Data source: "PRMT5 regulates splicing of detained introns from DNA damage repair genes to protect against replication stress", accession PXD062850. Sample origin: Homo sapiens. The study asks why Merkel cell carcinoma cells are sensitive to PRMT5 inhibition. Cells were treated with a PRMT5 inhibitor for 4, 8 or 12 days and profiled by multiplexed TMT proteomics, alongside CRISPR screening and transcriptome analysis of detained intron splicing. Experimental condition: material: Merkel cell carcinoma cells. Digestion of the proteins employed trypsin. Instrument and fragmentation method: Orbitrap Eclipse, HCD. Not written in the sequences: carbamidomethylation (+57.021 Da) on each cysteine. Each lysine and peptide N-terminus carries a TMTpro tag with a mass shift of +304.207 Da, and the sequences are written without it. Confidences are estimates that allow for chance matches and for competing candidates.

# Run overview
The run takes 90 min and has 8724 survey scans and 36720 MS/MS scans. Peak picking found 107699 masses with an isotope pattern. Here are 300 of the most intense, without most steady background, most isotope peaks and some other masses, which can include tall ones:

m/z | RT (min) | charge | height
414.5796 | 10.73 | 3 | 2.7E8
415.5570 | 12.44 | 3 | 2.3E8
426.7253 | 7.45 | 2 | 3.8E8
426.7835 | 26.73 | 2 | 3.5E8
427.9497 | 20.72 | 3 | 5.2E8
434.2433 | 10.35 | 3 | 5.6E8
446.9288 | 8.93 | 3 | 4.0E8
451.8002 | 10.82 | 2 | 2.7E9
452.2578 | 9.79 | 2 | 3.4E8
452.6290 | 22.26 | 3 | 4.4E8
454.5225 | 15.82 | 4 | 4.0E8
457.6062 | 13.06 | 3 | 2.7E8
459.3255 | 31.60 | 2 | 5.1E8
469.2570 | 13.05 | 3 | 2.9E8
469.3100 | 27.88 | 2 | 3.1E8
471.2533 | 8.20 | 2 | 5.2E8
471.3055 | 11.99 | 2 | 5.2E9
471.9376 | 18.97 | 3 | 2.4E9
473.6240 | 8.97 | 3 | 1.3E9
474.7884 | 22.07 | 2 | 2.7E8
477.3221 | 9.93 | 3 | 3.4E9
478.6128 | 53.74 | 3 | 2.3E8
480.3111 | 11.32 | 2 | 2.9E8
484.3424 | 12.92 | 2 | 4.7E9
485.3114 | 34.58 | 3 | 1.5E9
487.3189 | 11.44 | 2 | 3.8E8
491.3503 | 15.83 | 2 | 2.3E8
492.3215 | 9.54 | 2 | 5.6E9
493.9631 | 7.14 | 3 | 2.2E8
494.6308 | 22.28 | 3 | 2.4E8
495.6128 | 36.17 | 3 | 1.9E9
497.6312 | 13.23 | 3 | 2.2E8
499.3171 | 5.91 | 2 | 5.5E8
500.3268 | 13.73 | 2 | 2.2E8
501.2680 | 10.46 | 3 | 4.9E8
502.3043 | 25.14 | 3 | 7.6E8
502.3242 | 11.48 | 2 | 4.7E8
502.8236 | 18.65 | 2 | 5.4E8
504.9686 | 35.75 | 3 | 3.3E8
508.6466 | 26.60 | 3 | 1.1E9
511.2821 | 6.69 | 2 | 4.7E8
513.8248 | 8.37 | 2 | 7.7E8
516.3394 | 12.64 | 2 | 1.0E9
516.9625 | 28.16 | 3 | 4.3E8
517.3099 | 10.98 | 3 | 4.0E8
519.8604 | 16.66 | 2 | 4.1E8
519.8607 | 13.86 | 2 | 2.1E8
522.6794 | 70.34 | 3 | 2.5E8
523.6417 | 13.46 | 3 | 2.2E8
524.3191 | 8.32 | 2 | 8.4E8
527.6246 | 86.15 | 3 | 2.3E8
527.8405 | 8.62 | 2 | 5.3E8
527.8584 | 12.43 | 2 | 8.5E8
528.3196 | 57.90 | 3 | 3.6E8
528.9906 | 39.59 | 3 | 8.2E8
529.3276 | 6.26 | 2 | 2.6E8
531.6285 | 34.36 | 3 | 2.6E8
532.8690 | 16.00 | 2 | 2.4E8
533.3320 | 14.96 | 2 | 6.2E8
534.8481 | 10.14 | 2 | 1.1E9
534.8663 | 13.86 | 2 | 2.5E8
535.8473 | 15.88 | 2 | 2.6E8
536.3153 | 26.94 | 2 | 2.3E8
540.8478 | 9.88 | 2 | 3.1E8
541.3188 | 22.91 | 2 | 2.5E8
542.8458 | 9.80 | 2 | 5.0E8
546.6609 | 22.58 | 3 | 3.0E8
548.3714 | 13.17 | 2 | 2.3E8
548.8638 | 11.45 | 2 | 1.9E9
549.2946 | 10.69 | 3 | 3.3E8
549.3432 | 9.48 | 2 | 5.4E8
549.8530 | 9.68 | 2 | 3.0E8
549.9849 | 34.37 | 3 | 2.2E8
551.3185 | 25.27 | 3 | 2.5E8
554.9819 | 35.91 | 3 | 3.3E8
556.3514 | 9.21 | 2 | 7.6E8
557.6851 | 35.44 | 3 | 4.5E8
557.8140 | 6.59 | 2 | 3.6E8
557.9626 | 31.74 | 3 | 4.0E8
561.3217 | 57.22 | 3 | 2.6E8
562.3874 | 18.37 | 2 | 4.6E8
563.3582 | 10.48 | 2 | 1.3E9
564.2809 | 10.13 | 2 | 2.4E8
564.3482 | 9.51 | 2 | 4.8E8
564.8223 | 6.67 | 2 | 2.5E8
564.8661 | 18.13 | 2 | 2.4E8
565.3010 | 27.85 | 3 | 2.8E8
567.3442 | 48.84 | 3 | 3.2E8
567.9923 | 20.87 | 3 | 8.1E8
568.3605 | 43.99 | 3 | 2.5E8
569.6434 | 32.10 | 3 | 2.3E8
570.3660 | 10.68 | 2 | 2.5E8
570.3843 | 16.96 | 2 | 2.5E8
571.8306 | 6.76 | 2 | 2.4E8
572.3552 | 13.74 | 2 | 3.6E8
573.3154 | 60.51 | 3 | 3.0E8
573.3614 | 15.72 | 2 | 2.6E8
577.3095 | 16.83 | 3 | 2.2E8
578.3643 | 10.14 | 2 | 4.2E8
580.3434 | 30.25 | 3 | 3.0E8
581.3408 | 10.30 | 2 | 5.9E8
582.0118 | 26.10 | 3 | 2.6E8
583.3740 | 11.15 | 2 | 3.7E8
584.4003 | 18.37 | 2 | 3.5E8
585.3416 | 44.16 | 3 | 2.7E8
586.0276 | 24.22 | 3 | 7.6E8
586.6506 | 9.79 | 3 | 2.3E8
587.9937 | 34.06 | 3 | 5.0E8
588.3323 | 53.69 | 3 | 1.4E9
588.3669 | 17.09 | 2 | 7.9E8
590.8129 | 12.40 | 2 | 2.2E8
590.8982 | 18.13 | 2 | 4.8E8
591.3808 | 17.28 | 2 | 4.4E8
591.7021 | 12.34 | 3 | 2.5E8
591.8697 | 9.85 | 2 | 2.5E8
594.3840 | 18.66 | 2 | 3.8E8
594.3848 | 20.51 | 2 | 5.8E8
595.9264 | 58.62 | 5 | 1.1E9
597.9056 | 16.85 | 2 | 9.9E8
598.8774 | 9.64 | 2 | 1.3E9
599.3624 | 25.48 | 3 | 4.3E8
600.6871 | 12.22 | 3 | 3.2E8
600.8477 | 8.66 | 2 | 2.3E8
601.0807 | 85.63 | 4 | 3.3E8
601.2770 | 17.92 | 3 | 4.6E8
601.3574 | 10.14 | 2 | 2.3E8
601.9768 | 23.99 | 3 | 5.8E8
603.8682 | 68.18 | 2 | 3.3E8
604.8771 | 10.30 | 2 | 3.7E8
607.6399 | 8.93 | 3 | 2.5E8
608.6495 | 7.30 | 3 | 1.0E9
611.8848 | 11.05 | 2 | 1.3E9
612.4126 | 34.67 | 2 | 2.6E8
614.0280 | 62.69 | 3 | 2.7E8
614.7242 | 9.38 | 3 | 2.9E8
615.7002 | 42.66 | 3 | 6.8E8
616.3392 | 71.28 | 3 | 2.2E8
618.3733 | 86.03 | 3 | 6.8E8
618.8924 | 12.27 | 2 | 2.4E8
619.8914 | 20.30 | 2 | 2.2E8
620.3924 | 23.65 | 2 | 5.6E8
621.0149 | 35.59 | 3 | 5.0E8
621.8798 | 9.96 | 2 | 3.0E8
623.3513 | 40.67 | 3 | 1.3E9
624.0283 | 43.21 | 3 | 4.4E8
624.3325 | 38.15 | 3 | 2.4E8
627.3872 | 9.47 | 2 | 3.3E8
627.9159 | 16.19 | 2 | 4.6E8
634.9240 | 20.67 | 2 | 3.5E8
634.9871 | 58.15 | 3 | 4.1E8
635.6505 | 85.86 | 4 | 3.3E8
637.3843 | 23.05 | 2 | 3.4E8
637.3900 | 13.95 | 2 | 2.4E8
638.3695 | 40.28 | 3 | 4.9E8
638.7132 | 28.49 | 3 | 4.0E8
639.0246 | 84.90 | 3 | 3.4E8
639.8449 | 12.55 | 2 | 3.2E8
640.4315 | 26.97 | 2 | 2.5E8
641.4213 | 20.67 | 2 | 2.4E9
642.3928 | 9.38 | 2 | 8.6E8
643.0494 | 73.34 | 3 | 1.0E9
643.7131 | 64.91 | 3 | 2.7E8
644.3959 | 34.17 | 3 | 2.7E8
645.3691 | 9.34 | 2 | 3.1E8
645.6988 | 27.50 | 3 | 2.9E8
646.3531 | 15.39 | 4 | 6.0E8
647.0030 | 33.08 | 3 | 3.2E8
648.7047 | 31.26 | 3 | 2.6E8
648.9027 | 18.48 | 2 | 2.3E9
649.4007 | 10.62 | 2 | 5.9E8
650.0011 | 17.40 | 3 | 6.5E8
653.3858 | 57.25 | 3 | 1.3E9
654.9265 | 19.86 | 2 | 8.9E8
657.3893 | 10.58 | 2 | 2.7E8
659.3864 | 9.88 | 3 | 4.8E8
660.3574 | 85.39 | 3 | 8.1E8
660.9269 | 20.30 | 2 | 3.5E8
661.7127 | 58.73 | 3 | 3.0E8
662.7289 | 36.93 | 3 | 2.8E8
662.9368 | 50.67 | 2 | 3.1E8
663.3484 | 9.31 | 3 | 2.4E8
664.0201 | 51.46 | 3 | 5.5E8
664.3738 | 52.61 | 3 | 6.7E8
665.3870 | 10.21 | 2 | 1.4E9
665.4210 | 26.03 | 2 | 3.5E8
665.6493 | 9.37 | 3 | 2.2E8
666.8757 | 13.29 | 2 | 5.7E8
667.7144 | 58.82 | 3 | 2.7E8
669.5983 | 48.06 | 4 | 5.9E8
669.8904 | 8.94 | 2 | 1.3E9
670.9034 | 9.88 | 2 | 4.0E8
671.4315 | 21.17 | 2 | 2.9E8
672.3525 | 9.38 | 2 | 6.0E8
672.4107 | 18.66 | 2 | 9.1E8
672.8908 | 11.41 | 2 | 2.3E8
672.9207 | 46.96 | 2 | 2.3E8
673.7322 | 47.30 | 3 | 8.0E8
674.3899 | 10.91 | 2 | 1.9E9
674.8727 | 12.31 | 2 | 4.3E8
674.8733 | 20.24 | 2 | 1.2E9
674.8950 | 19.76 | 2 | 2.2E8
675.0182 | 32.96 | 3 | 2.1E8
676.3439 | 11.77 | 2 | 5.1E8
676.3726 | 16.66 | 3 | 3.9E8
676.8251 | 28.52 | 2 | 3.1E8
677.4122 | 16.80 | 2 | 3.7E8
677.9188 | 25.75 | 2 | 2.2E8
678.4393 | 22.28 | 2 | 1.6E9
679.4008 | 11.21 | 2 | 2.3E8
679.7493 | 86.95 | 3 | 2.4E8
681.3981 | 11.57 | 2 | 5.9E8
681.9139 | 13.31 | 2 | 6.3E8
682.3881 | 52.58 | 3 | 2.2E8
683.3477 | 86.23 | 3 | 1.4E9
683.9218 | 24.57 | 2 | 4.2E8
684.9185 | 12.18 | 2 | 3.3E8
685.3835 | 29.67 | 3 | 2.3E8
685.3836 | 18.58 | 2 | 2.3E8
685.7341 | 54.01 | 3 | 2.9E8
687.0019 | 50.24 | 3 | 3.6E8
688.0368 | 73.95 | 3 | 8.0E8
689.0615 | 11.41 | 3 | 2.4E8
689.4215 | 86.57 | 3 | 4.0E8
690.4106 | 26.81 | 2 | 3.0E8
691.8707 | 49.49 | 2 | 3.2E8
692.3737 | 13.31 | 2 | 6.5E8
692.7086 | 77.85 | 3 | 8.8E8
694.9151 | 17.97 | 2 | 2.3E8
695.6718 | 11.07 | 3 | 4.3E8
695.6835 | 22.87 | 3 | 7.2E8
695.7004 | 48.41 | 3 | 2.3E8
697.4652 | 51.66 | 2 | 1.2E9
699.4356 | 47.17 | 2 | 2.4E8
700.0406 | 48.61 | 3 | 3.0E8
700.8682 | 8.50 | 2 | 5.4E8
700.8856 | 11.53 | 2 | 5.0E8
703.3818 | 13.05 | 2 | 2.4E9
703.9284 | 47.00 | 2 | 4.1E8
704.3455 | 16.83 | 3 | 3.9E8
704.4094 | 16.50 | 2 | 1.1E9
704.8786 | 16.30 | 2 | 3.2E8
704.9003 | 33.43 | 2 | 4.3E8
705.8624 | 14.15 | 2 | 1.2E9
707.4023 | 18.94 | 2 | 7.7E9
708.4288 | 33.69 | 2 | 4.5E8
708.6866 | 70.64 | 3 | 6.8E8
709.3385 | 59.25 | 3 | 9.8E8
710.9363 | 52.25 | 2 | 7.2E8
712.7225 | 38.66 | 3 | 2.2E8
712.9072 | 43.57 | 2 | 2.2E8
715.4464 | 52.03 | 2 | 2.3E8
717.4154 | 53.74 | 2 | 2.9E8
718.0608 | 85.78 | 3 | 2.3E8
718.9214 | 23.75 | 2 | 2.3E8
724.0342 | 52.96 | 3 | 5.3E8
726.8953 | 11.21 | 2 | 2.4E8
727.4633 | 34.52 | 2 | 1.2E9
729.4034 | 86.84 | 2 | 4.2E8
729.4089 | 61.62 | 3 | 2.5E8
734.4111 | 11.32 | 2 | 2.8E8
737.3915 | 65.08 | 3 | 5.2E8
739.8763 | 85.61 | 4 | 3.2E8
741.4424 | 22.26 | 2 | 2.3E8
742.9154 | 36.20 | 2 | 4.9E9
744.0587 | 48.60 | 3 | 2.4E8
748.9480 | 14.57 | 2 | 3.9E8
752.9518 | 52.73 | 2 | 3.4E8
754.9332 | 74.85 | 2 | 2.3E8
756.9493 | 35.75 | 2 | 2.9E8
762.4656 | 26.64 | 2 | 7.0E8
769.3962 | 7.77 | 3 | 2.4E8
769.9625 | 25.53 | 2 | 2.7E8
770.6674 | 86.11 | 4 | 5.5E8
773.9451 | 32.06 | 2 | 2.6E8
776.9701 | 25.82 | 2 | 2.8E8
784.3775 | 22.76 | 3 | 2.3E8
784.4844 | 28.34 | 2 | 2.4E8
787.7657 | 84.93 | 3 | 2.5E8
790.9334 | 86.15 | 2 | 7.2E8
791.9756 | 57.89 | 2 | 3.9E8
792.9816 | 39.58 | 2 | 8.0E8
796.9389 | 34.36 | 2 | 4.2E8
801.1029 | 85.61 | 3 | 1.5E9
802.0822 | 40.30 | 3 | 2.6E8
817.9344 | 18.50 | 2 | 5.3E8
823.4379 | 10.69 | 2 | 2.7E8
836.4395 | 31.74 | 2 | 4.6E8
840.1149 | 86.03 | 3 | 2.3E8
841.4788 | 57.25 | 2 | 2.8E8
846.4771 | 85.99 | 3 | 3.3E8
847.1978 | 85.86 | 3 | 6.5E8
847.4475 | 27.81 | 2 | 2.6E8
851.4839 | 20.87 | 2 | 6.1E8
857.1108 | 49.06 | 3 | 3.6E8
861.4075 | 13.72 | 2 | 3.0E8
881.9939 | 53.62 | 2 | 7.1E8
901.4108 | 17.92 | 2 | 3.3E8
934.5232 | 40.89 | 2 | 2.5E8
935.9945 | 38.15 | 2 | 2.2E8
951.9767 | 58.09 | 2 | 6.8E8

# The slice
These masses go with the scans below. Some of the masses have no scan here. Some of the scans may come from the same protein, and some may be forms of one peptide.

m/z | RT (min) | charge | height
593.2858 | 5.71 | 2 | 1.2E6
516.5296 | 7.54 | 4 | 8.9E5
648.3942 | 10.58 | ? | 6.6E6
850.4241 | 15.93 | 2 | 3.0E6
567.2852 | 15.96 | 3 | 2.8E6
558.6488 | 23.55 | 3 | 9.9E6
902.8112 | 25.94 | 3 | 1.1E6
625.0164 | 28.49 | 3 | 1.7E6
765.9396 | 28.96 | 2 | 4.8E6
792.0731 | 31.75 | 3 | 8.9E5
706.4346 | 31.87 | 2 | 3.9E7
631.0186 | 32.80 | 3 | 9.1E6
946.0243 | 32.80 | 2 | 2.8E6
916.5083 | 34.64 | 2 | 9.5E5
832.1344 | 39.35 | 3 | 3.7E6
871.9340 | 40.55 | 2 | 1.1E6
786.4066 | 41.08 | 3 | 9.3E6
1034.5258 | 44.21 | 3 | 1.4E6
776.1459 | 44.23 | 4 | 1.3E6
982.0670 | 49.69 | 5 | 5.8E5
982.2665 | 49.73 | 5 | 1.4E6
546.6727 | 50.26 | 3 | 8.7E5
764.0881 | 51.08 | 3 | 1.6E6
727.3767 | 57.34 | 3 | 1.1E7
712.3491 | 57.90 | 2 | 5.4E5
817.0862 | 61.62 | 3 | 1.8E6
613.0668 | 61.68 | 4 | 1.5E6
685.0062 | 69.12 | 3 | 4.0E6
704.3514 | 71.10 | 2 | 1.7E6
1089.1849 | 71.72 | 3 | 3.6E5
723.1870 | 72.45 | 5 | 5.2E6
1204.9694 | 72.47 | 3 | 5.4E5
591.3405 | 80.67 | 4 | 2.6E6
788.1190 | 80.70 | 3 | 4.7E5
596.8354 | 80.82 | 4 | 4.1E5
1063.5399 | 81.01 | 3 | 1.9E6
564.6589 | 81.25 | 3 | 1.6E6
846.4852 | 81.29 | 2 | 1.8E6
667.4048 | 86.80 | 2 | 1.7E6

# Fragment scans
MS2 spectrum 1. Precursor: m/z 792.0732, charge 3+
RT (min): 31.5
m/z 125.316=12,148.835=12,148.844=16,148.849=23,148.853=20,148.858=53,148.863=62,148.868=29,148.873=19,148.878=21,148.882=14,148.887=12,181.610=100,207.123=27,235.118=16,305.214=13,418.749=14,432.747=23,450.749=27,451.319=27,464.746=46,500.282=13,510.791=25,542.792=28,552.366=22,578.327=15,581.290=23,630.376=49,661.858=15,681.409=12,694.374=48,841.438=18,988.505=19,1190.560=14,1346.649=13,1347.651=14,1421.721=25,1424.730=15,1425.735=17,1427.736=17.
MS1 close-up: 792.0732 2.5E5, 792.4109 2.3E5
Annotated peaks: whole tag 305.21, y1 451.32, b5(2+) 464.75, b7(2+) 542.79, y2 552.37, b2 581.29, b3-CH4SO 630.38, y3 681.41, b3 694.37, y4 841.44, y5 988.51, y7 1190.56, y9 1346.65, y9 M+1 1347.65
Sequences that fit:
1. EM[Oxidation]LPHVGVSDFCETK picked at isotope +1 (99%)
Protein: DNA-directed RNA polymerase II subunit RPB2 (POLR2B, P30876)

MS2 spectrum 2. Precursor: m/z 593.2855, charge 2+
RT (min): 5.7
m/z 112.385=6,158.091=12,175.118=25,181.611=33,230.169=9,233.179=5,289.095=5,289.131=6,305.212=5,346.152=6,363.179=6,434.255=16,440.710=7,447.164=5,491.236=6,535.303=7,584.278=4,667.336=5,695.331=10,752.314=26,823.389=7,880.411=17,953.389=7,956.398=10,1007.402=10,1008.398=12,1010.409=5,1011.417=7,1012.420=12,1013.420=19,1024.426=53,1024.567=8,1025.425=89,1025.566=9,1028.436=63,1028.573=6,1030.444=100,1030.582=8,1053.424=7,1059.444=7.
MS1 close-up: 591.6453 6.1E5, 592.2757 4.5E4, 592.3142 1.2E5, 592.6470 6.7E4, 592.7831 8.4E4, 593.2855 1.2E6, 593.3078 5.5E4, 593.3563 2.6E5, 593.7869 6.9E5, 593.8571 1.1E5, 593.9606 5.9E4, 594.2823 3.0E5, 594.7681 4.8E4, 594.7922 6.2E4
Annotated peaks: y1-NH3 158.09, y1 175.12, y2-NH3 289.13, whole tag 305.21, y3-NH3 346.15, y3 363.18, b1 434.26, int. TCQG 447.16, y4 491.24, b2 535.30, p-H2O(2+) 584.28, a3 667.34, b3 695.33, y6 752.31, b4 823.39, b5 880.41
Sequences that fit:
1. ETCQGMR (99%)
Protein: DNA-directed RNA polymerase II subunit RPB2 (POLR2B, P30876)

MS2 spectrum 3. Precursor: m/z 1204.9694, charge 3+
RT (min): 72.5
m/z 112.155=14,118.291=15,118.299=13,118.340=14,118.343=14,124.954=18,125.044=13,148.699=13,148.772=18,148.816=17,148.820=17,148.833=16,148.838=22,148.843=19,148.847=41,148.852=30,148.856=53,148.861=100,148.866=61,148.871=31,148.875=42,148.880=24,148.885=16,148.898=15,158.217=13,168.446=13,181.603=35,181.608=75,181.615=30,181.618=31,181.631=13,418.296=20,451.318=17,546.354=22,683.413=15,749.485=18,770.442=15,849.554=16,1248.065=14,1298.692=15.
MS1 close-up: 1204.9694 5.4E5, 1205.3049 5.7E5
Annotated peaks: b1 418.30, y1 451.32, b2 546.35, b3 683.41, y4 749.49, b4 770.44, b9 1298.69
Sequences that fit:
1. IQHSITAQDHQ[Deamidated]PTPDSCIISMVVGQLK (60%)
2. IQHSITAQDHQPTPDSCIISMVVGQLK picked at isotope +1 (20%)
Protein: Nuclear transport factor 2 (NUTF2, P61970), if the peptide is right

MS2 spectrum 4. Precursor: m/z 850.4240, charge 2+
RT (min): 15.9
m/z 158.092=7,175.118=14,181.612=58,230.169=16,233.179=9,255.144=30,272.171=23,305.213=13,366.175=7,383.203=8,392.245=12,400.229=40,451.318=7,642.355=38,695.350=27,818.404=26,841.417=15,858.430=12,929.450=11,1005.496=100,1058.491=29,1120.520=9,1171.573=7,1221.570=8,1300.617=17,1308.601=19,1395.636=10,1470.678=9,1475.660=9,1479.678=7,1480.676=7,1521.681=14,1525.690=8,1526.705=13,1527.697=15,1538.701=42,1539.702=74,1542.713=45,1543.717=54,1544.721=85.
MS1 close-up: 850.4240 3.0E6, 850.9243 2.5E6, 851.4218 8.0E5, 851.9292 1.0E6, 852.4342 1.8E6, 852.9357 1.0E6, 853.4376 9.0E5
Annotated peaks: y1-NH3 158.09, y1 175.12, y2-NH3 255.14, y2 272.17, whole tag 305.21, y3-NH3 383.20, b1 392.25, y3 400.23, y5 642.36, b4 695.35, p-H2O(2+) 841.42, y7 858.43, b6 929.45, y8 1005.50, b7 1058.49, y9 1120.52, b8 1171.57, y10 1221.57, b9 1300.62, y11 1308.60
Sequences that fit:
1. SSTDFSELEQPR (99%)
Protein: Leucine zipper protein 1 (LUZP1, Q86V48)

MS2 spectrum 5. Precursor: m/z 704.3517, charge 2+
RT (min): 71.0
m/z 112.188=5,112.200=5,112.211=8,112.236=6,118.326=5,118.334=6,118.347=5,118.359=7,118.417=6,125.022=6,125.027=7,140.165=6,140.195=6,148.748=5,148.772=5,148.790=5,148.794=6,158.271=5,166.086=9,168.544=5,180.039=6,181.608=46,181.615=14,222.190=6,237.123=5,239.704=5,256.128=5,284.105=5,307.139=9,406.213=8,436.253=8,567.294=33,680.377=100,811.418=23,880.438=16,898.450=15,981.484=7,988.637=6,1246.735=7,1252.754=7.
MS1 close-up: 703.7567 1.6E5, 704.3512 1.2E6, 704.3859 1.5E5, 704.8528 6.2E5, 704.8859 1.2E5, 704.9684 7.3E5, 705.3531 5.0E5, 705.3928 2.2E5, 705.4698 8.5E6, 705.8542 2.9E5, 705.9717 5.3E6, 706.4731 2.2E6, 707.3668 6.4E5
Annotated peaks: y1 166.09, y2 237.12, b1 436.25, b2 567.29, b3 680.38, b4 811.42, b5-H2O 880.44, b5 898.45, b6-H2O 981.48
Sequences that fit:
1. MMLMSTATAF (99%)
Protein: Microsomal glutathione S-transferase 1 (MGST1, P10620)

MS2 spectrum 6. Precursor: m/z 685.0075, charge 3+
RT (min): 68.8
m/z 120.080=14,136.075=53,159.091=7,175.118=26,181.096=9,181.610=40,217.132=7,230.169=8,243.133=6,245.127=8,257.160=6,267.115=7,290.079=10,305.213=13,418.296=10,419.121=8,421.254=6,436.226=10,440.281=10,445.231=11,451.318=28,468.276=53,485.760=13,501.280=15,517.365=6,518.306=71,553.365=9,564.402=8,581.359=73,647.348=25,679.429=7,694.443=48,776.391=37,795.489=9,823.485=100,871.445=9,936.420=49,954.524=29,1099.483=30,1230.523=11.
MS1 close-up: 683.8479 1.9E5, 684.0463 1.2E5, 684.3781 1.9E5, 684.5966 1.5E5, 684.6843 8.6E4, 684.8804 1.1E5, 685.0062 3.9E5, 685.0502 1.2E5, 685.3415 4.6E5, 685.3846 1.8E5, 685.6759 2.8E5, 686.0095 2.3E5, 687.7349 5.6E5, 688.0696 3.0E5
Annotated peaks: imm F 120.08, imm Y 136.08, y1 175.12, int. PF-CO 217.13, int. LE 243.13, int. PF 245.13, y2-NH3 257.16, int. CE 290.08, whole tag 305.21, int. CEE 419.12, y3 421.25, a1 440.28, b1 468.28, y4-NH3 501.28, y4 518.31, a2 553.37, b2 581.36, y5 647.35, b3 694.44, y6 776.39, a4 795.49, b4 823.49, y7 936.42, b5 954.52, y8 1099.48, y9 1230.52
Sequences that fit:
1. YILEMYCEEPFVR (99%)
Protein: Pseudouridylate synthase 1 homolog (PUS1, Q9Y606)

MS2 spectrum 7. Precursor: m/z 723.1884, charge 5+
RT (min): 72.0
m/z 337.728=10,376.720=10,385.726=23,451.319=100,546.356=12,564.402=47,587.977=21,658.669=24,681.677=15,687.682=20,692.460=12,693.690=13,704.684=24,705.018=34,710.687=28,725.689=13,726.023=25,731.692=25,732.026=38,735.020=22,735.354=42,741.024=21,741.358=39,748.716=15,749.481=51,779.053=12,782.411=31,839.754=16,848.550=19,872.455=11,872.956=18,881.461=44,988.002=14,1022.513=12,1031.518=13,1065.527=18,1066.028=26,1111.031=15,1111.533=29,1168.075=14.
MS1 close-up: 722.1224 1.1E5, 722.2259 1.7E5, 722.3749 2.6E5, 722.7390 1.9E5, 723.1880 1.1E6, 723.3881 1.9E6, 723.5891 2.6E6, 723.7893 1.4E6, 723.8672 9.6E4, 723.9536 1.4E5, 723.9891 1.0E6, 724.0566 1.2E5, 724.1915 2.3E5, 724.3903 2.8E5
Annotated peaks: b4-H2O(2+) 376.72, b4(2+) 385.73, y1 451.32, b2 546.36, y2 564.40, b13(3+) 587.98, b15(3+) 658.67, b16(3+) 687.68, y3 692.46, b17(3+) 741.02, b17(3+) M+1 741.36, y4 749.48, b11(2+) 782.41, y5 848.55, b13-H2O(2+) 872.46, b13-NH3(2+) 872.96, b13(2+) 881.46, b17(2+) 1111.03, b17(2+) M+1 1111.53
Sequences that fit:
1. IQHSITAQDHQPTPDSCIISMVVGQLK (99%)
Protein: Nuclear transport factor 2 (NUTF2, P61970)

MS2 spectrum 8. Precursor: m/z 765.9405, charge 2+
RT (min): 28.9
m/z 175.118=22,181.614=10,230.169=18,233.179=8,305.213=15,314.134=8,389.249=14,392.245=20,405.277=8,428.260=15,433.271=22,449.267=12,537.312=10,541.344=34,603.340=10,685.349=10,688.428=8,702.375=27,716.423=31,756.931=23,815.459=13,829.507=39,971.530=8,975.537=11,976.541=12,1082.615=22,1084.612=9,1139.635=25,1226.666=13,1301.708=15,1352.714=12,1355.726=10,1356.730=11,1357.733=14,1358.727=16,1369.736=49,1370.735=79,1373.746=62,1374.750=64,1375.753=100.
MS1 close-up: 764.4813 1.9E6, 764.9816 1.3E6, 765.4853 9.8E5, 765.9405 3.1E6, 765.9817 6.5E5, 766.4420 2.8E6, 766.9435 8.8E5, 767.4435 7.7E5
Annotated peaks: y1 175.12, whole tag 305.21, int. PSE 314.13, y3 389.25, b1 392.25, b2 449.27, b4 603.34, y6-NH3 685.35, a5 688.43, y6 702.38, b5 716.42, p-H2O(2+) 756.93, y7 815.46, b6 829.51, y10 1082.62, y11 1139.64
Sequences that fit:
1. SGPGLLPSEITR (99%)
Protein: PHD and RING finger domain-containing protein 1 (PHRF1, Q9P1Y6)

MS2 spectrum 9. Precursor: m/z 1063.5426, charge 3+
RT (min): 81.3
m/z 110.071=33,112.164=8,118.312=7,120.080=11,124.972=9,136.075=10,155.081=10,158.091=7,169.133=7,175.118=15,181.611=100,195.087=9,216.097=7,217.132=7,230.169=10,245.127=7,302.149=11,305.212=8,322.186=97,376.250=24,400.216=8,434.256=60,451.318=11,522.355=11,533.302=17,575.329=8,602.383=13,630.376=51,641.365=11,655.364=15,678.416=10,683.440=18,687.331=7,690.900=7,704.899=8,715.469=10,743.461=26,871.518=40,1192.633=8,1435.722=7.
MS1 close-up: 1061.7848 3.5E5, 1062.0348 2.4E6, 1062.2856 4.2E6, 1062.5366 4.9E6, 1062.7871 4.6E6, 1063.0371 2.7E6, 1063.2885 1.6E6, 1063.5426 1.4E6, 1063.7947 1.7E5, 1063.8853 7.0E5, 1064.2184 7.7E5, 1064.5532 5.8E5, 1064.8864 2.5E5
Annotated peaks: imm H 110.07, imm F 120.08, int. GP 155.08, y1-NH3 158.09, y1 175.12, int. HG 195.09, int. NT 216.10, int. PF-CO 217.13, int. PF 245.13, int. GPF 302.15, whole tag 305.21, y2 322.19, int. ISQA 400.22, b1 434.26, b7(2+) 533.30, int. PVIQH 575.33, a3 602.38, b3 630.38, b9(2+) 655.36, b10(2+) 704.90, a4 715.47, b4 743.46, b5 871.52
Sequences that fit:
1. EPVIQHGPFVMNTNEEISQAILDFR (90%)
Protein: Pirin (PIR, O00625)

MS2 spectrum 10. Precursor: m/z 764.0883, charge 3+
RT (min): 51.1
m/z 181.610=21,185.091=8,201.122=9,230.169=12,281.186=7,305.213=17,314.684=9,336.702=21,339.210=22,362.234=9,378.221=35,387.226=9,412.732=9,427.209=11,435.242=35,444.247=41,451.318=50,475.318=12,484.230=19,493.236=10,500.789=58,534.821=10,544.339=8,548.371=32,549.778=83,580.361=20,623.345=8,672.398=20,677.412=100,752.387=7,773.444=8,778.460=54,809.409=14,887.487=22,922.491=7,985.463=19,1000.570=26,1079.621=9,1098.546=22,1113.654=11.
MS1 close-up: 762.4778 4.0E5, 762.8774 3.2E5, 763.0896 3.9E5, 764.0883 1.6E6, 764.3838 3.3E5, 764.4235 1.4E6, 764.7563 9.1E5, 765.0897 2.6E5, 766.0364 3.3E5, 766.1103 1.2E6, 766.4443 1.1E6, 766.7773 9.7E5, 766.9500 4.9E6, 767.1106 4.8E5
Annotated peaks: whole tag 305.21, y3(2+) 339.21, y1 451.32, y2 580.36, y3 677.41, y4 778.46
Sequences that fit:
1. FM[Oxidation]REVERLMTPEK (55%)
2. FMREVERLM[Oxidation]TPEK (30%)
Protein: Fatty-acid amide hydrolase 1 (FAAH, O00519)

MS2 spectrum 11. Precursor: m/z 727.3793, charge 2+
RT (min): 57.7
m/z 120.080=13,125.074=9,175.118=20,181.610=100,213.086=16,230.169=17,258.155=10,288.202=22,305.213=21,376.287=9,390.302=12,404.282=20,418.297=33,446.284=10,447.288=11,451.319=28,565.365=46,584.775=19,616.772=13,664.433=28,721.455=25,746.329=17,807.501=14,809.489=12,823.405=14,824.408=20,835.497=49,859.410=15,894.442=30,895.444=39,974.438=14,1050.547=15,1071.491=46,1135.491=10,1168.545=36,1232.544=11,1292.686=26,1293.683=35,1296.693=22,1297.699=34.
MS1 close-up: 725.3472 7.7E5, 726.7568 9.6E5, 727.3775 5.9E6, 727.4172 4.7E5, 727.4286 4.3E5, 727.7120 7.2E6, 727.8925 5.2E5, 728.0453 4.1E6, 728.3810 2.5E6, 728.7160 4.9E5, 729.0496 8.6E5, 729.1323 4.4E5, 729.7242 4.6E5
Annotated peaks: -
Sequences that fit: unknown

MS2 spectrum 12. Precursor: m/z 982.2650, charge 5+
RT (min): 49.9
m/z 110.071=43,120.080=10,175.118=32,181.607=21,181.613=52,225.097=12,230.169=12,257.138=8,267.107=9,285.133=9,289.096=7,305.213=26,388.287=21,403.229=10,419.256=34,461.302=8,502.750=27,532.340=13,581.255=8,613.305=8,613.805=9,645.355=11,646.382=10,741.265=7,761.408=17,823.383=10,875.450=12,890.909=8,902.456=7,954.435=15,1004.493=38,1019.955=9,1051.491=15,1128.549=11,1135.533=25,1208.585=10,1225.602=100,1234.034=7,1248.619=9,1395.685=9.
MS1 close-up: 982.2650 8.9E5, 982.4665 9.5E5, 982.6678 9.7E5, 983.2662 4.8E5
Annotated peaks: imm H 110.07, imm F 120.08, y1 175.12, int. HS 225.10, int. FH-CO 257.14, int. HE 267.11, int. FH 285.13, int. CQ 289.10, whole tag 305.21, y3 403.23, b1 419.26, b2 532.34, int. PPEQE 581.26, y10(2+) 613.31, y10(2+) M+1 613.81, y5 645.36, b3 646.38, b4 761.41, b5 875.45, y7 902.46, b13(2+) 954.44, b6 1004.49, b14(2+) 1019.96, y9 1128.55, b7 1135.53, y10-NH3 1208.59, y10 1225.60, b8 1248.62, b9 1395.69
Sequences that fit:
1. NLNDNEMLFHSCQMVEESHEEEELKPPEQEIEIDR picked at isotope +1 (99%)
Protein: Deubiquitinase MYSM1 (MYSM1, Q5VVJ2)

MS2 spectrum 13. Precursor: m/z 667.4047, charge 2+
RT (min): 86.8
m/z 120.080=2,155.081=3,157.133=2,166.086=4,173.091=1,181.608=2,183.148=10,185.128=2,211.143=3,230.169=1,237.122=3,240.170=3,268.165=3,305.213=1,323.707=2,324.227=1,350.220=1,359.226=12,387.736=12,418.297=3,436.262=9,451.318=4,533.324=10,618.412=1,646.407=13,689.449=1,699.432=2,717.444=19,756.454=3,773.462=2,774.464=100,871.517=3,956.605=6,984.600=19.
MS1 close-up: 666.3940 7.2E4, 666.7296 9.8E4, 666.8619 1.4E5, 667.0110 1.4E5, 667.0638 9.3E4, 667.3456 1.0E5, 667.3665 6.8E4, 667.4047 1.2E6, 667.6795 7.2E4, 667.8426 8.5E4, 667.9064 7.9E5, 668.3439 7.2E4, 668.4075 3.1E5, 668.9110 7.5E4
Annotated peaks: imm F 120.08, int. GP 155.08, int. LA-CO 157.13, y1 166.09, int. PL-CO 183.15, int. LA 185.13, int. PL 211.14, y2 237.12, int. GPL 268.17, whole tag 305.21, int. PLL 324.23, b1 418.30, b2 533.32, a3 618.41, b3 646.41, a4 689.45, b4-H2O 699.43, b4 717.44, b5-H2O 756.45, b5 774.46, b6 871.52, a7 956.61, b7 984.60
Sequences that fit:
1. LDLAGPLLAF (99%)
Protein: DNA-directed RNA polymerase II subunit RPB2 (POLR2B, P30876)

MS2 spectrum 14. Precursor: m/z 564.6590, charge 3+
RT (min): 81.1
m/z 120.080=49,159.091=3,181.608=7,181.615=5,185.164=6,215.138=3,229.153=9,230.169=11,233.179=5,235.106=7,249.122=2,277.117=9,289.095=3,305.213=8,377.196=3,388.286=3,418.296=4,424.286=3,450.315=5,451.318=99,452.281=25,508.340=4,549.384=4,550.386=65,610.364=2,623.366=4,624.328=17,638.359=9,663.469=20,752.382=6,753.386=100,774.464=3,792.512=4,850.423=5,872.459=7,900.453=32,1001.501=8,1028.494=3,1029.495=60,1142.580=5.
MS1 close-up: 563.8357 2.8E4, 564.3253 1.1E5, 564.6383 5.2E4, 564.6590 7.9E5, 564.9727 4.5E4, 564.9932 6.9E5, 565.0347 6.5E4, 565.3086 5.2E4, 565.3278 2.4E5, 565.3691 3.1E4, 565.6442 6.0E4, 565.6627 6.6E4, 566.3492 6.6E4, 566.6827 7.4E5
Annotated peaks: imm F 120.08, imm W 159.09, int. FE-CO 249.12, int. FE 277.12, whole tag 305.21, a1 424.29, y1 451.32, b1 452.28, y2 550.39, a2 610.36, b2 638.36, y3 663.47, b3 753.39, y4 792.51, a4 872.46, b4 900.45, a5 1001.50, b5 1029.50, b6 1142.58
Sequences that fit:
1. FWDFELVK (99%)
Protein: WD repeat-containing protein 3 (WDR3, Q9UNX4)

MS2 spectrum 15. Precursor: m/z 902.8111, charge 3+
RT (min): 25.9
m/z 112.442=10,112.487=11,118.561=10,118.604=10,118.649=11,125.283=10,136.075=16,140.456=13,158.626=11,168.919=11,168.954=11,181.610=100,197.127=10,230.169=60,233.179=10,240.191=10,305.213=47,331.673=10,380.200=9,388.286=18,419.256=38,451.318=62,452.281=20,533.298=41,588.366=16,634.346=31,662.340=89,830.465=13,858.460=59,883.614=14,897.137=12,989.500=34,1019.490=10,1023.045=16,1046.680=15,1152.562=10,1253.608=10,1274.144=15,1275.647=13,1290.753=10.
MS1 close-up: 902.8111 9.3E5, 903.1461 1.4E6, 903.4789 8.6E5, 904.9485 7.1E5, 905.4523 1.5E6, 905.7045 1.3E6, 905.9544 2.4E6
Annotated peaks: imm Y 136.08, int. PV 197.13, whole tag 305.21, b1 419.26, y1 451.32, b2 533.30, y4(2+) 588.37, a3 634.35, b3 662.34, a5 830.47, b5 858.46, y2 883.61, p-NH3(3+) 897.14, b6 989.50, y11(2+) 1023.05, y3 1046.68, b7 1152.56, b8 1253.61, y5 1290.75
Sequences that fit:
1. NNEPVMYTYDEYKK (99%)
Protein: Collagen alpha-1(VIII) chain (COL8A1, P27658)

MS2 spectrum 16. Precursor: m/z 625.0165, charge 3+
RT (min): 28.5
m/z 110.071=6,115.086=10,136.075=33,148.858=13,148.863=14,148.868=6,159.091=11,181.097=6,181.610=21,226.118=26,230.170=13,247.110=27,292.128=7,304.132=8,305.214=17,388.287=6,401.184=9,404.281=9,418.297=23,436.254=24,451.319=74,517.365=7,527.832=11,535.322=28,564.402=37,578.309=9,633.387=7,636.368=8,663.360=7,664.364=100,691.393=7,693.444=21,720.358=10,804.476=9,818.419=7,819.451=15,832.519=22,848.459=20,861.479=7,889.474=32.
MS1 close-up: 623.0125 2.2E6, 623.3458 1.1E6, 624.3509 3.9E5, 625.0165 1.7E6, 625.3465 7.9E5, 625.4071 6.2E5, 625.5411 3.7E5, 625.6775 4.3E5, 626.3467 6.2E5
Annotated peaks: imm Y 136.08, int. PQ 226.12, int. QY 292.13, whole tag 305.21, b1 436.25, y1 451.32, b2 535.32, y2 564.40, a3 636.37, b3 664.36, y3 693.44, y4-NH3 804.48, a5 861.48, b5 889.47
Sequences that fit:
1. MVEPQYQELK (99%)
Protein: Pirin (PIR, O00625)

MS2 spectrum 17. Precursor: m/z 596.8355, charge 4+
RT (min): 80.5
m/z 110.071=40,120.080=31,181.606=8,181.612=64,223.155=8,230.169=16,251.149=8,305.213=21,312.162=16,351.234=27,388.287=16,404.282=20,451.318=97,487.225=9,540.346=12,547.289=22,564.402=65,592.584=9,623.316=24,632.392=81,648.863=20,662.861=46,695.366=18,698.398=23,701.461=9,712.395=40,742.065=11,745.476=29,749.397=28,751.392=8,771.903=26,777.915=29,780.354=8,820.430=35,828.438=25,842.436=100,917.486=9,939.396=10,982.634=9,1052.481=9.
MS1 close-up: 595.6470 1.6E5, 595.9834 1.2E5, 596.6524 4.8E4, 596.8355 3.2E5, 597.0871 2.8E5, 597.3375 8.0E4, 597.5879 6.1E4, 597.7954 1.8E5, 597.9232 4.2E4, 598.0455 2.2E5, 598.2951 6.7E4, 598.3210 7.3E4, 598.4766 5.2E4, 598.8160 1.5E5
Annotated peaks: -
Sequences that fit: none found

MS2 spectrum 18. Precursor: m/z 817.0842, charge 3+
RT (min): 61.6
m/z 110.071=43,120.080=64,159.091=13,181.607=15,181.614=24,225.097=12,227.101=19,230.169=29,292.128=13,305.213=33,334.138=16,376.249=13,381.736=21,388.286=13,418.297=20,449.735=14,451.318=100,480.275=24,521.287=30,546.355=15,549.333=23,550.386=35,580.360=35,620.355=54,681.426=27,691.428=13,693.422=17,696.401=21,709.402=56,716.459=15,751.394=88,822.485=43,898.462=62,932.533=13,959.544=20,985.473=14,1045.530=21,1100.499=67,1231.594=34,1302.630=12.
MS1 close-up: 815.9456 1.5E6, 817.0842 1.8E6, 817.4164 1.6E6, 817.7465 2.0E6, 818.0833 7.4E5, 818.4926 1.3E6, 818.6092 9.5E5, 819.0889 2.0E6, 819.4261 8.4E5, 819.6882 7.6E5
Annotated peaks: imm H 110.07, imm F 120.08, int. SH 225.10, whole tag 305.21, int. FAD 334.14, y1 451.32, y5(2+) 480.28, b2 521.29, y2 580.36, b3 620.36, y3 709.40, b4 751.39, y4 822.49, b5 898.46, y5 959.54, b6 1045.53, b8 1231.59, b9 1302.63
Sequences that fit:
1. SEVMFFADATSHLEEK (90%)
Protein: WD repeat-containing protein 3 (WDR3, Q9UNX4)

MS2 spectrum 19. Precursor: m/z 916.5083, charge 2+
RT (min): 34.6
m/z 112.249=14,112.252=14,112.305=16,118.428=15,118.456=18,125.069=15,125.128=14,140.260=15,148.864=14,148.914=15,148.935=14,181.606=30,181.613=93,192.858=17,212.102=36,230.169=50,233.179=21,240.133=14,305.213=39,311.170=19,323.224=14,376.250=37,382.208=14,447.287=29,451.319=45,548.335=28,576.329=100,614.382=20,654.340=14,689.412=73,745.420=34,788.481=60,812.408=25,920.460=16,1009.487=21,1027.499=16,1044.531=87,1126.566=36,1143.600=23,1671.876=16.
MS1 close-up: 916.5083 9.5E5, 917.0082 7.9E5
Annotated peaks: whole tag 305.21, b1 376.25, b2 447.29, y1 451.32, a3 548.34, b3 576.33, y2 614.38, b4 689.41, y3 745.42, b5 788.48, y6-NH3 1027.50, y6 1044.53, y7-NH3 1126.57, y7 1143.60
Sequences that fit:
1. AAEIVPSDMYK (99%)
Protein: DNA ligase 4 (LIG4, P49917)

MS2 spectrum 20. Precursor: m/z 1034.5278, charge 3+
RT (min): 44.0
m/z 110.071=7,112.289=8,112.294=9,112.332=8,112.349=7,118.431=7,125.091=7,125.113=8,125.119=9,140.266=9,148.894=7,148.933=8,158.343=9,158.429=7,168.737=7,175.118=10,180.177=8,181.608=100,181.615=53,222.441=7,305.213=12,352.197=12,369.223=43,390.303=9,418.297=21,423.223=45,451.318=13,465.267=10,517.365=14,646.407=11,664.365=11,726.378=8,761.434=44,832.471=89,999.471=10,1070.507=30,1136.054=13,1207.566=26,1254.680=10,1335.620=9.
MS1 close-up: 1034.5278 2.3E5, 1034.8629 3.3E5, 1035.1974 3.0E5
Annotated peaks: imm H 110.07, y1 175.12, whole tag 305.21, y3-NH3 352.20, y3 369.22, a1 390.30, b1 418.30, int. PPID 423.22, b2 517.37, b3 646.41, int. PPIDLQ 664.37, y6 726.38, b4 761.43, b5 832.47, y9 999.47, y10 1070.51, y11 1207.57, b9 1254.68, y12 1335.62
Sequences that fit:
1. IVEDAPPIDLQAEAQHASGEVEEPPR (99%)
Protein: DNA-directed RNA polymerase II subunit RPB2 (POLR2B, P30876)

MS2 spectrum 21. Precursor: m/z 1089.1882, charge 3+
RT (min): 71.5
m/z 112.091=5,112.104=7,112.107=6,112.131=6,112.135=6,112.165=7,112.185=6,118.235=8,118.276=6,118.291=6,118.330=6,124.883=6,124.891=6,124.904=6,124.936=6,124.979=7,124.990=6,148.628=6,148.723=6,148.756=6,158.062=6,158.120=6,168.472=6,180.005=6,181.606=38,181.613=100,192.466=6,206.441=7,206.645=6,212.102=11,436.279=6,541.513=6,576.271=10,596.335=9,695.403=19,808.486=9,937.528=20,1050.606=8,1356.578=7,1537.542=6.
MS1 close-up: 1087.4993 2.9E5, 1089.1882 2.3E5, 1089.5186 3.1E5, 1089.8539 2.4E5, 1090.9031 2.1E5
Annotated peaks: y5 576.27, b3 596.34, b4 695.40, b5 808.49, b6 937.53, b7 1050.61, y12 1356.58
Sequences that fit:
1. FSGVLEIPNFQQEDAGSYECIAENSR picked at isotope +1 (90%)
Protein: Contactin-3 (CNTN3, Q9P232)

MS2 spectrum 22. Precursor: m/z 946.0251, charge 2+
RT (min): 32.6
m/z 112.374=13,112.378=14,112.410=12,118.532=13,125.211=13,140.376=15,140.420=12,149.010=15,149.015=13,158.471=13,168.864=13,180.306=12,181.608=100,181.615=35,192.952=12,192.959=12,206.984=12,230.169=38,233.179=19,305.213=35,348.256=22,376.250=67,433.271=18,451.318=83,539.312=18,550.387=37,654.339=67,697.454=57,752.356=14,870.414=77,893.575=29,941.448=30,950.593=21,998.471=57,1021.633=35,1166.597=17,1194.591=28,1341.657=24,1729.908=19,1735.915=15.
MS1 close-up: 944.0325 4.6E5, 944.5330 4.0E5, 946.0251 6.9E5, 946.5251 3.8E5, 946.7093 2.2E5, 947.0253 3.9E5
Annotated peaks: whole tag 305.21, a1 348.26, b1 376.25, y1 451.32, b2 539.31, y2 550.39, b3 654.34, y3 697.45, b5 870.41, y5 893.58, b6 941.45, y6 950.59, b7 998.47, y7 1021.63, a9 1166.60, b9 1194.59, b10 1341.66
Sequences that fit:
1. AYDTDAGPVFVK (99%)
Protein: Fructosamine-3-kinase (FN3K, Q9H479)

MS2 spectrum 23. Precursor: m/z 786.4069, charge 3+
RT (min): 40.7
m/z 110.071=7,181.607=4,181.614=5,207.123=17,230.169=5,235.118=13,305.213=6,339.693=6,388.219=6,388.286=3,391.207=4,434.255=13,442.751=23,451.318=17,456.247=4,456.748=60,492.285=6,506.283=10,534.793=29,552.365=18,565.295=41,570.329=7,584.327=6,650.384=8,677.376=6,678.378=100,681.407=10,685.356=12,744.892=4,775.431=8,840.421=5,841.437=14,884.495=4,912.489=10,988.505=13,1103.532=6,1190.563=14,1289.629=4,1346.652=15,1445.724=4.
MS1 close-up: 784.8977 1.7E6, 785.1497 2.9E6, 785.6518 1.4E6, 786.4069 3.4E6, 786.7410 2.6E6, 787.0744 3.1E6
Annotated peaks: imm H 110.07, int. PH-CO 207.12, int. PH 235.12, whole tag 305.21, int. PHVG 391.21, b1 434.26, y1 451.32, b5(2+) 456.75, b6(2+) 506.28, b7(2+) 534.79, y2 552.37, b2 565.30, b8(2+) 584.33, a3 650.38, b3 678.38, y3 681.41, b10(2+) 685.36, b4 775.43, y12(2+) 840.42, y4 841.44, a5 884.50, b5 912.49, y5 988.51, y6 1103.53, y7 1190.56, y8 1289.63, y9 1346.65, y10 1445.72
Sequences that fit:
1. EMLPHVGVSDFCETK (99%)
Protein: DNA-directed RNA polymerase II subunit RPB2 (POLR2B, P30876)

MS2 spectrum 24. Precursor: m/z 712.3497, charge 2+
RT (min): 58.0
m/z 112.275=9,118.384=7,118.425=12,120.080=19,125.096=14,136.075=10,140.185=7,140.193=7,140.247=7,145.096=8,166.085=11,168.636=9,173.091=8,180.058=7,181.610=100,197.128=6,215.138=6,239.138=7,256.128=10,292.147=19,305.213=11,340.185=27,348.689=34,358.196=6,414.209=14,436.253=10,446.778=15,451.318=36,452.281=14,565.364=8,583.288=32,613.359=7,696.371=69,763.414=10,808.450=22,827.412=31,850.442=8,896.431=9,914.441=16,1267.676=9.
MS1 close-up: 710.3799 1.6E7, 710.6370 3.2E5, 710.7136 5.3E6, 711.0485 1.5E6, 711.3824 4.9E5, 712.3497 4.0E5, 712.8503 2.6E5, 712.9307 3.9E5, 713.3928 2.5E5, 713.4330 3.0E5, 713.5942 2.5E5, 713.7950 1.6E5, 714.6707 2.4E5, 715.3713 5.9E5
Against scan 5, this peptide measures about 16.00 Da heavier. Shared peaks include that scan's b1 and y1. Shifted by that mass: that scan's b2 to 583.29, b3 to 696.37, b4 to 827.41, b5 to 914.44.
Annotated peaks: imm F 120.08, y1 166.09, whole tag 305.21, b1 436.25, b2 583.29, b3 696.37, b4-CH4SO 763.41, b4 827.41, b5-CH4SO 850.44, b5-H2O 896.43, b5 914.44
Sequences that fit:
1. MM[Oxidation]LMSTATAF (90%)
2. M[Oxidation]MLMSTATAF (5%)
Protein: Microsomal glutathione S-transferase 1 (MGST1, P10620)

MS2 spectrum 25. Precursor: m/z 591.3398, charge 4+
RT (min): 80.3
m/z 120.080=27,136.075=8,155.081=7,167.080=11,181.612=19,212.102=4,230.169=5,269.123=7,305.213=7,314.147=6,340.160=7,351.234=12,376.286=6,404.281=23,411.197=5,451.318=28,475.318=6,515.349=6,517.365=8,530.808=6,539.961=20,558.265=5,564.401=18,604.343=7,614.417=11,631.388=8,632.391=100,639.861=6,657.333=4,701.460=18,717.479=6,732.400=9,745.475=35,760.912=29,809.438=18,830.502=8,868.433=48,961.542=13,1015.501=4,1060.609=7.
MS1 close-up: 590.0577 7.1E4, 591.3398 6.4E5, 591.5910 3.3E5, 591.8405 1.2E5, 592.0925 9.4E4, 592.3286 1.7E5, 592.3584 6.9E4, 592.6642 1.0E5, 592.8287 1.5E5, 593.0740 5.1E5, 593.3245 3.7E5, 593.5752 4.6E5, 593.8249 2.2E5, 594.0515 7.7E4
Annotated peaks: imm F 120.08, int. PG 155.08, int. PGG 212.10, int. PGGG 269.12, whole tag 305.21, int. PGGGA 340.16, y3(2+) 351.23, a1 376.29, b1 404.28, int. PGGGAA 411.20, y1 451.32, b2 517.37, y6(2+) 530.81, y13(3+) 539.96, y2 564.40, y7(2+) 604.34, b3 632.39, y8(2+) 639.86, y3 701.46, a4 717.48, y11(2+) 732.40, b4 745.48, y12(2+) 760.91, y13(2+) 809.44, y4 830.50, y5 961.54, y6 1060.61
Sequences that fit:
1. VIDLPGGGAAFVMEHLK (99%)
Protein: Fructosamine-3-kinase (FN3K, Q9H479)

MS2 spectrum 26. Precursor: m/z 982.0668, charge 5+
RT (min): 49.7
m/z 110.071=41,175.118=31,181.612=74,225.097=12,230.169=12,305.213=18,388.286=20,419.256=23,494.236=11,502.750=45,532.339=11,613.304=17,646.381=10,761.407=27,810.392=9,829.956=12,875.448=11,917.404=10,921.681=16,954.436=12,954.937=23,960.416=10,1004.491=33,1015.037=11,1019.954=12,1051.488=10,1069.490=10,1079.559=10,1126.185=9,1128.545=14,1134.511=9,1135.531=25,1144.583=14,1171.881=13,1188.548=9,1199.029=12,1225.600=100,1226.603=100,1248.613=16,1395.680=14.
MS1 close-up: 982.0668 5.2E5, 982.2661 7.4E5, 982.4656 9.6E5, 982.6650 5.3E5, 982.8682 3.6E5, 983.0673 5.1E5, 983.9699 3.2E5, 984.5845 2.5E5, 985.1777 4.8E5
Annotated peaks: imm H 110.07, y1 175.12, int. HS 225.10, whole tag 305.21, b1 419.26, b2 532.34, y10(2+) 613.30, b3 646.38, b4 761.41, b11(2+) 810.39, b5 875.45, b13(2+) 954.44, b13(2+) M+1 954.94, b6 1004.49, y14(2+) 1015.04, b14(2+) 1019.95, b15(2+) 1069.49, y15(2+) 1079.56, y9 1128.55, b7 1135.53, y10 1225.60, y10 M+1 1226.60, b8 1248.61, b9 1395.68
Sequences that fit:
1. NLNDNEMLFHSCQMVEESHEEEELKPPEQEIEIDR (99%)
Protein: Deubiquitinase MYSM1 (MYSM1, Q5VVJ2)

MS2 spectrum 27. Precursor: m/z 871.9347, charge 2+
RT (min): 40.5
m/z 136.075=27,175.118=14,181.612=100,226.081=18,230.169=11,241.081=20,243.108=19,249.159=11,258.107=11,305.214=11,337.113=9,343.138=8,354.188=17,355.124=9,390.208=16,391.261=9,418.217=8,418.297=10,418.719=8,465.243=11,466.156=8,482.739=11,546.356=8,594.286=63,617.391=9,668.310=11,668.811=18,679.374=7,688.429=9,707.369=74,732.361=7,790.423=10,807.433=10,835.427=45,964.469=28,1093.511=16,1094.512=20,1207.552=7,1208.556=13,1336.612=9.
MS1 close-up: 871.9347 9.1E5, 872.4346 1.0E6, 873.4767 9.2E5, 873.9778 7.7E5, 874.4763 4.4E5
Annotated peaks: imm Y 136.08, whole tag 305.21, b1 465.24, b2 594.29, a3 679.37, b3 707.37, a4 807.43, b4 835.43, b5 964.47, b6 1093.51, b6 M+1 1094.51, b7 1207.55
Sequences that fit:
1. CELQEENQYLI (99%)
Protein: DNA ligase 4 (LIG4, P49917)

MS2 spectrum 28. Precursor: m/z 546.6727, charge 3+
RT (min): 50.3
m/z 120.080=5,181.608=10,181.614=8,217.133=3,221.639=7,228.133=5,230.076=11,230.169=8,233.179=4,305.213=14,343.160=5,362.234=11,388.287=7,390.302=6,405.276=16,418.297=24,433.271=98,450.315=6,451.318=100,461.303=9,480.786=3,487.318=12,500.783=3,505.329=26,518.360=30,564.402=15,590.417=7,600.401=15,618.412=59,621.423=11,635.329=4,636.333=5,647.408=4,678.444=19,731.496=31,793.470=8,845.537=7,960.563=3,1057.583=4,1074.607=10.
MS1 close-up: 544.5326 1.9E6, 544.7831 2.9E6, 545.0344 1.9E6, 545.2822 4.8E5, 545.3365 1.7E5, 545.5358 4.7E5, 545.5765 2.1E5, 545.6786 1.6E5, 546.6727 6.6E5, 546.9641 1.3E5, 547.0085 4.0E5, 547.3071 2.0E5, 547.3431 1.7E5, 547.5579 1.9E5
Annotated peaks: int. LN 228.13, int. ND 230.08, whole tag 305.21, int. LND 343.16, a1 390.30, b1 418.30, y1 451.32, b2-H2O 487.32, b2 505.33, y2 564.40, a3 590.42, b3-H2O 600.40, b3 618.41, y3 621.42, y4 678.44, b4 731.50, y5 793.47, b5 845.54, b6 960.56, b8-NH3 1057.58, b8 1074.61
Sequences that fit:
1. ISLLNDGGLK (99%)
Protein: Contactin-3 (CNTN3, Q9P232)

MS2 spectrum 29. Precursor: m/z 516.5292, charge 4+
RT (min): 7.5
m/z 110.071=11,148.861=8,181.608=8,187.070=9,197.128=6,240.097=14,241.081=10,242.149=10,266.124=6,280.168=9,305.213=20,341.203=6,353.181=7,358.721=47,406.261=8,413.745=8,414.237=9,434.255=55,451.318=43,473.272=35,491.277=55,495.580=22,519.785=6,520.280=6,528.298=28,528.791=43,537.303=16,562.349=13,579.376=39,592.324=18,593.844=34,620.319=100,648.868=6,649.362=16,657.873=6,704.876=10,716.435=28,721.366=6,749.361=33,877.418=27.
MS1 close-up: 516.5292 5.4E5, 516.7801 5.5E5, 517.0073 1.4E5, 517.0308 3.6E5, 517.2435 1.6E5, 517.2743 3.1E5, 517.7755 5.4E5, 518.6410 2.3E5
Annotated peaks: imm H 110.07, int. GE 187.07, int. QL 242.15, int. QH 266.12, whole tag 305.21, y3(2+) 358.72, a1 406.26, y4-NH3(2+) 414.24, b1 434.26, y1 451.32, y5(2+) 473.27, b2 491.28, y6-H2O(2+) 528.30, y6-NH3(2+) 528.79, y6(2+) 537.30, y2-NH3 562.35, y2 579.38, a3 592.32, y7(2+) 593.84, b3 620.32, y8-H2O(2+) 648.87, y8-NH3(2+) 649.36, y8(2+) 657.87, y3 716.44, a4 721.37, b4 749.36, b5 877.42
Sequences that fit:
1. EGEEQLQTQHQK (99%)
Protein: DNA-directed RNA polymerase II subunit RPB2 (POLR2B, P30876)

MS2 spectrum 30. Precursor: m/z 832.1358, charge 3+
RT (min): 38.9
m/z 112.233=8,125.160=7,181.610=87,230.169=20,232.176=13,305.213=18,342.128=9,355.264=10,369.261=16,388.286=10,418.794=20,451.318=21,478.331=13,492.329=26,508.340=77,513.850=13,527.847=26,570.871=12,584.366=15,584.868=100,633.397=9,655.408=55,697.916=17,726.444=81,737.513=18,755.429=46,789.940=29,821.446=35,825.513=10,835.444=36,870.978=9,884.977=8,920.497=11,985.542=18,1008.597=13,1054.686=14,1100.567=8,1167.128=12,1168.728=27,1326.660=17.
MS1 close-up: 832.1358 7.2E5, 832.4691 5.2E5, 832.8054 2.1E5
Annotated peaks: whole tag 305.21, int. PED 342.13, b1(2+) 369.26, b2(2+) 418.79, y1 451.32, b3(2+) 492.33, y2 508.34, b4(2+) 527.85, b5(2+) 584.87, b6(2+) 633.40, y3 655.41, b7(2+) 697.92, y4 726.44, b1 737.51, b8(2+) 755.43, y5 825.51, b9(2+) 835.44, b10(2+) 884.98, b11(2+) 920.50, y6 985.54, b4 1054.69, y7 1100.57, b5 1168.73, y9 1326.66
Sequences that fit:
1. KVFANPEDCVAFGK (99%)
Protein: Microsomal glutathione S-transferase 1 (MGST1, P10620)

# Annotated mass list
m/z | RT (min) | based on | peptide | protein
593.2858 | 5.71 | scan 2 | ETCQGMR | POLR2B
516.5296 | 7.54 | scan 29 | EGEEQLQTQHQK | POLR2B
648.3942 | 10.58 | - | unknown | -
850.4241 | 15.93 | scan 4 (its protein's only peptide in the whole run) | SSTDFSELEQPR | LUZP1 (rests on one peptide)
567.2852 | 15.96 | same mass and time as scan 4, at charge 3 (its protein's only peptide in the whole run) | SSTDFSELEQPR | LUZP1 (rests on one peptide)
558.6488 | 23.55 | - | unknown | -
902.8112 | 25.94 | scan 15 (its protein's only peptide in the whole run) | NNEPVMYTYDEYKK | COL8A1 (rests on one peptide)
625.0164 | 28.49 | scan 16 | MVEPQYQELK | PIR
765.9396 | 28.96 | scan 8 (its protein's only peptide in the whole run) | SGPGLLPSEITR | PHRF1 (rests on one peptide)
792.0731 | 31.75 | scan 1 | EM[Oxidation]LPHVGVSDFCETK picked at isotope +1 | POLR2B
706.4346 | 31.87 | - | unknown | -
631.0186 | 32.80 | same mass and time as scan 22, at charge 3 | AYDTDAGPVFVK | FN3K
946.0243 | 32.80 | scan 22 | AYDTDAGPVFVK | FN3K
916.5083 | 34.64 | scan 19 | AAEIVPSDMYK | LIG4
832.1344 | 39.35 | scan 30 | KVFANPEDCVAFGK | MGST1
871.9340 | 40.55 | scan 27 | CELQEENQYLI | LIG4
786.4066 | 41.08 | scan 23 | EMLPHVGVSDFCETK | POLR2B
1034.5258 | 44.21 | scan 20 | IVEDAPPIDLQAEAQHASGEVEEPPR | POLR2B
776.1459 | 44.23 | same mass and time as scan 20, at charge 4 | IVEDAPPIDLQAEAQHASGEVEEPPR | POLR2B
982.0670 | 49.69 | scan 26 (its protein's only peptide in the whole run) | NLNDNEMLFHSCQMVEESHEEEELKPPEQEIEIDR | MYSM1 (rests on one peptide)
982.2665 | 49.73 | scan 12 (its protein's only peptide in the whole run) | NLNDNEMLFHSCQMVEESHEEEELKPPEQEIEIDR picked at isotope +1 | MYSM1 (rests on one peptide)
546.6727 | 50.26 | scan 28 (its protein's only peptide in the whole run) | ISLLNDGGLK | CNTN3 (rests on one peptide)
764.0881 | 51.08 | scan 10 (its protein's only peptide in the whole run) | FM[Oxidation]REVERLMTPEK (site uncertain) | FAAH (rests on one peptide)
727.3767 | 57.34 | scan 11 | unknown | -
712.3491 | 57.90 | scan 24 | MM[Oxidation]LMSTATAF (site uncertain) | MGST1
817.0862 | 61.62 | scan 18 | SEVMFFADATSHLEEK | WDR3
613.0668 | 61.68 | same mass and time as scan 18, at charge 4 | SEVMFFADATSHLEEK | WDR3
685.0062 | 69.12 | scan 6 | YILEMYCEEPFVR | PUS1
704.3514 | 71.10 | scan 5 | MMLMSTATAF | MGST1
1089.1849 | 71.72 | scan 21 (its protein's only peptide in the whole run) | FSGVLEIPNFQQEDAGSYECIAENSR picked at isotope +1 | CNTN3 (rests on one peptide)
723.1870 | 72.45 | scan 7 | IQHSITAQDHQPTPDSCIISMVVGQLK | NUTF2
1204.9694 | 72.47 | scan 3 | IQHSITAQDHQ[Deamidated]PTPDSCIISMVVGQLK (uncertain) | NUTF2, if the peptide is right
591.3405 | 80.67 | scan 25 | VIDLPGGGAAFVMEHLK | FN3K
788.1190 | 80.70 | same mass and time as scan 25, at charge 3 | VIDLPGGGAAFVMEHLK | FN3K
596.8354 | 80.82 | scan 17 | unknown | -
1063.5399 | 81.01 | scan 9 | EPVIQHGPFVMNTNEEISQAILDFR | PIR
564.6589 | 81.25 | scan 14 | FWDFELVK | WDR3
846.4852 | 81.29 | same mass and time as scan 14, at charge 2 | FWDFELVK | WDR3
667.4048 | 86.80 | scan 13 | LDLAGPLLAF | POLR2B

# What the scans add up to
- Scans 1, 2, 13, 20, 23 and 29: 5 peptides of DNA-directed RNA polymerase II subunit RPB2 (POLR2B, P30876). These scans cover residues 58-83, 135-146, 346-360, 393-402 and 835-841 of its 1174 residues.
- Scans 5, 24 and 30: 2 peptides of Microsomal glutathione S-transferase 1 (MGST1, P10620). These scans cover residues 27-36 and 42-55 of its 155 residues.
- Scans 9 and 16: 2 peptides of Pirin (PIR, O00625). These scans cover residues 126-135 and 248-272 of its 290 residues.
- Scans 14 and 18: 2 peptides of WD repeat-containing protein 3 (WDR3, Q9UNX4). These scans cover residues 522-529 and 913-928 of its 943 residues.
- Scans 19 and 27: 2 peptides of DNA ligase 4 (LIG4, P49917). These scans cover residues 561-571 and 901-911 of its 911 residues.
- Scans 21 and 28: 2 peptides of Contactin-3 (CNTN3, Q9P232). These scans cover residues 278-303 and 456-465 of its 1028 residues.
- Scans 22 and 25: 2 peptides of Fructosamine-3-kinase (FN3K, Q9H479). These scans cover residues 30-41 and 76-92 of its 309 residues.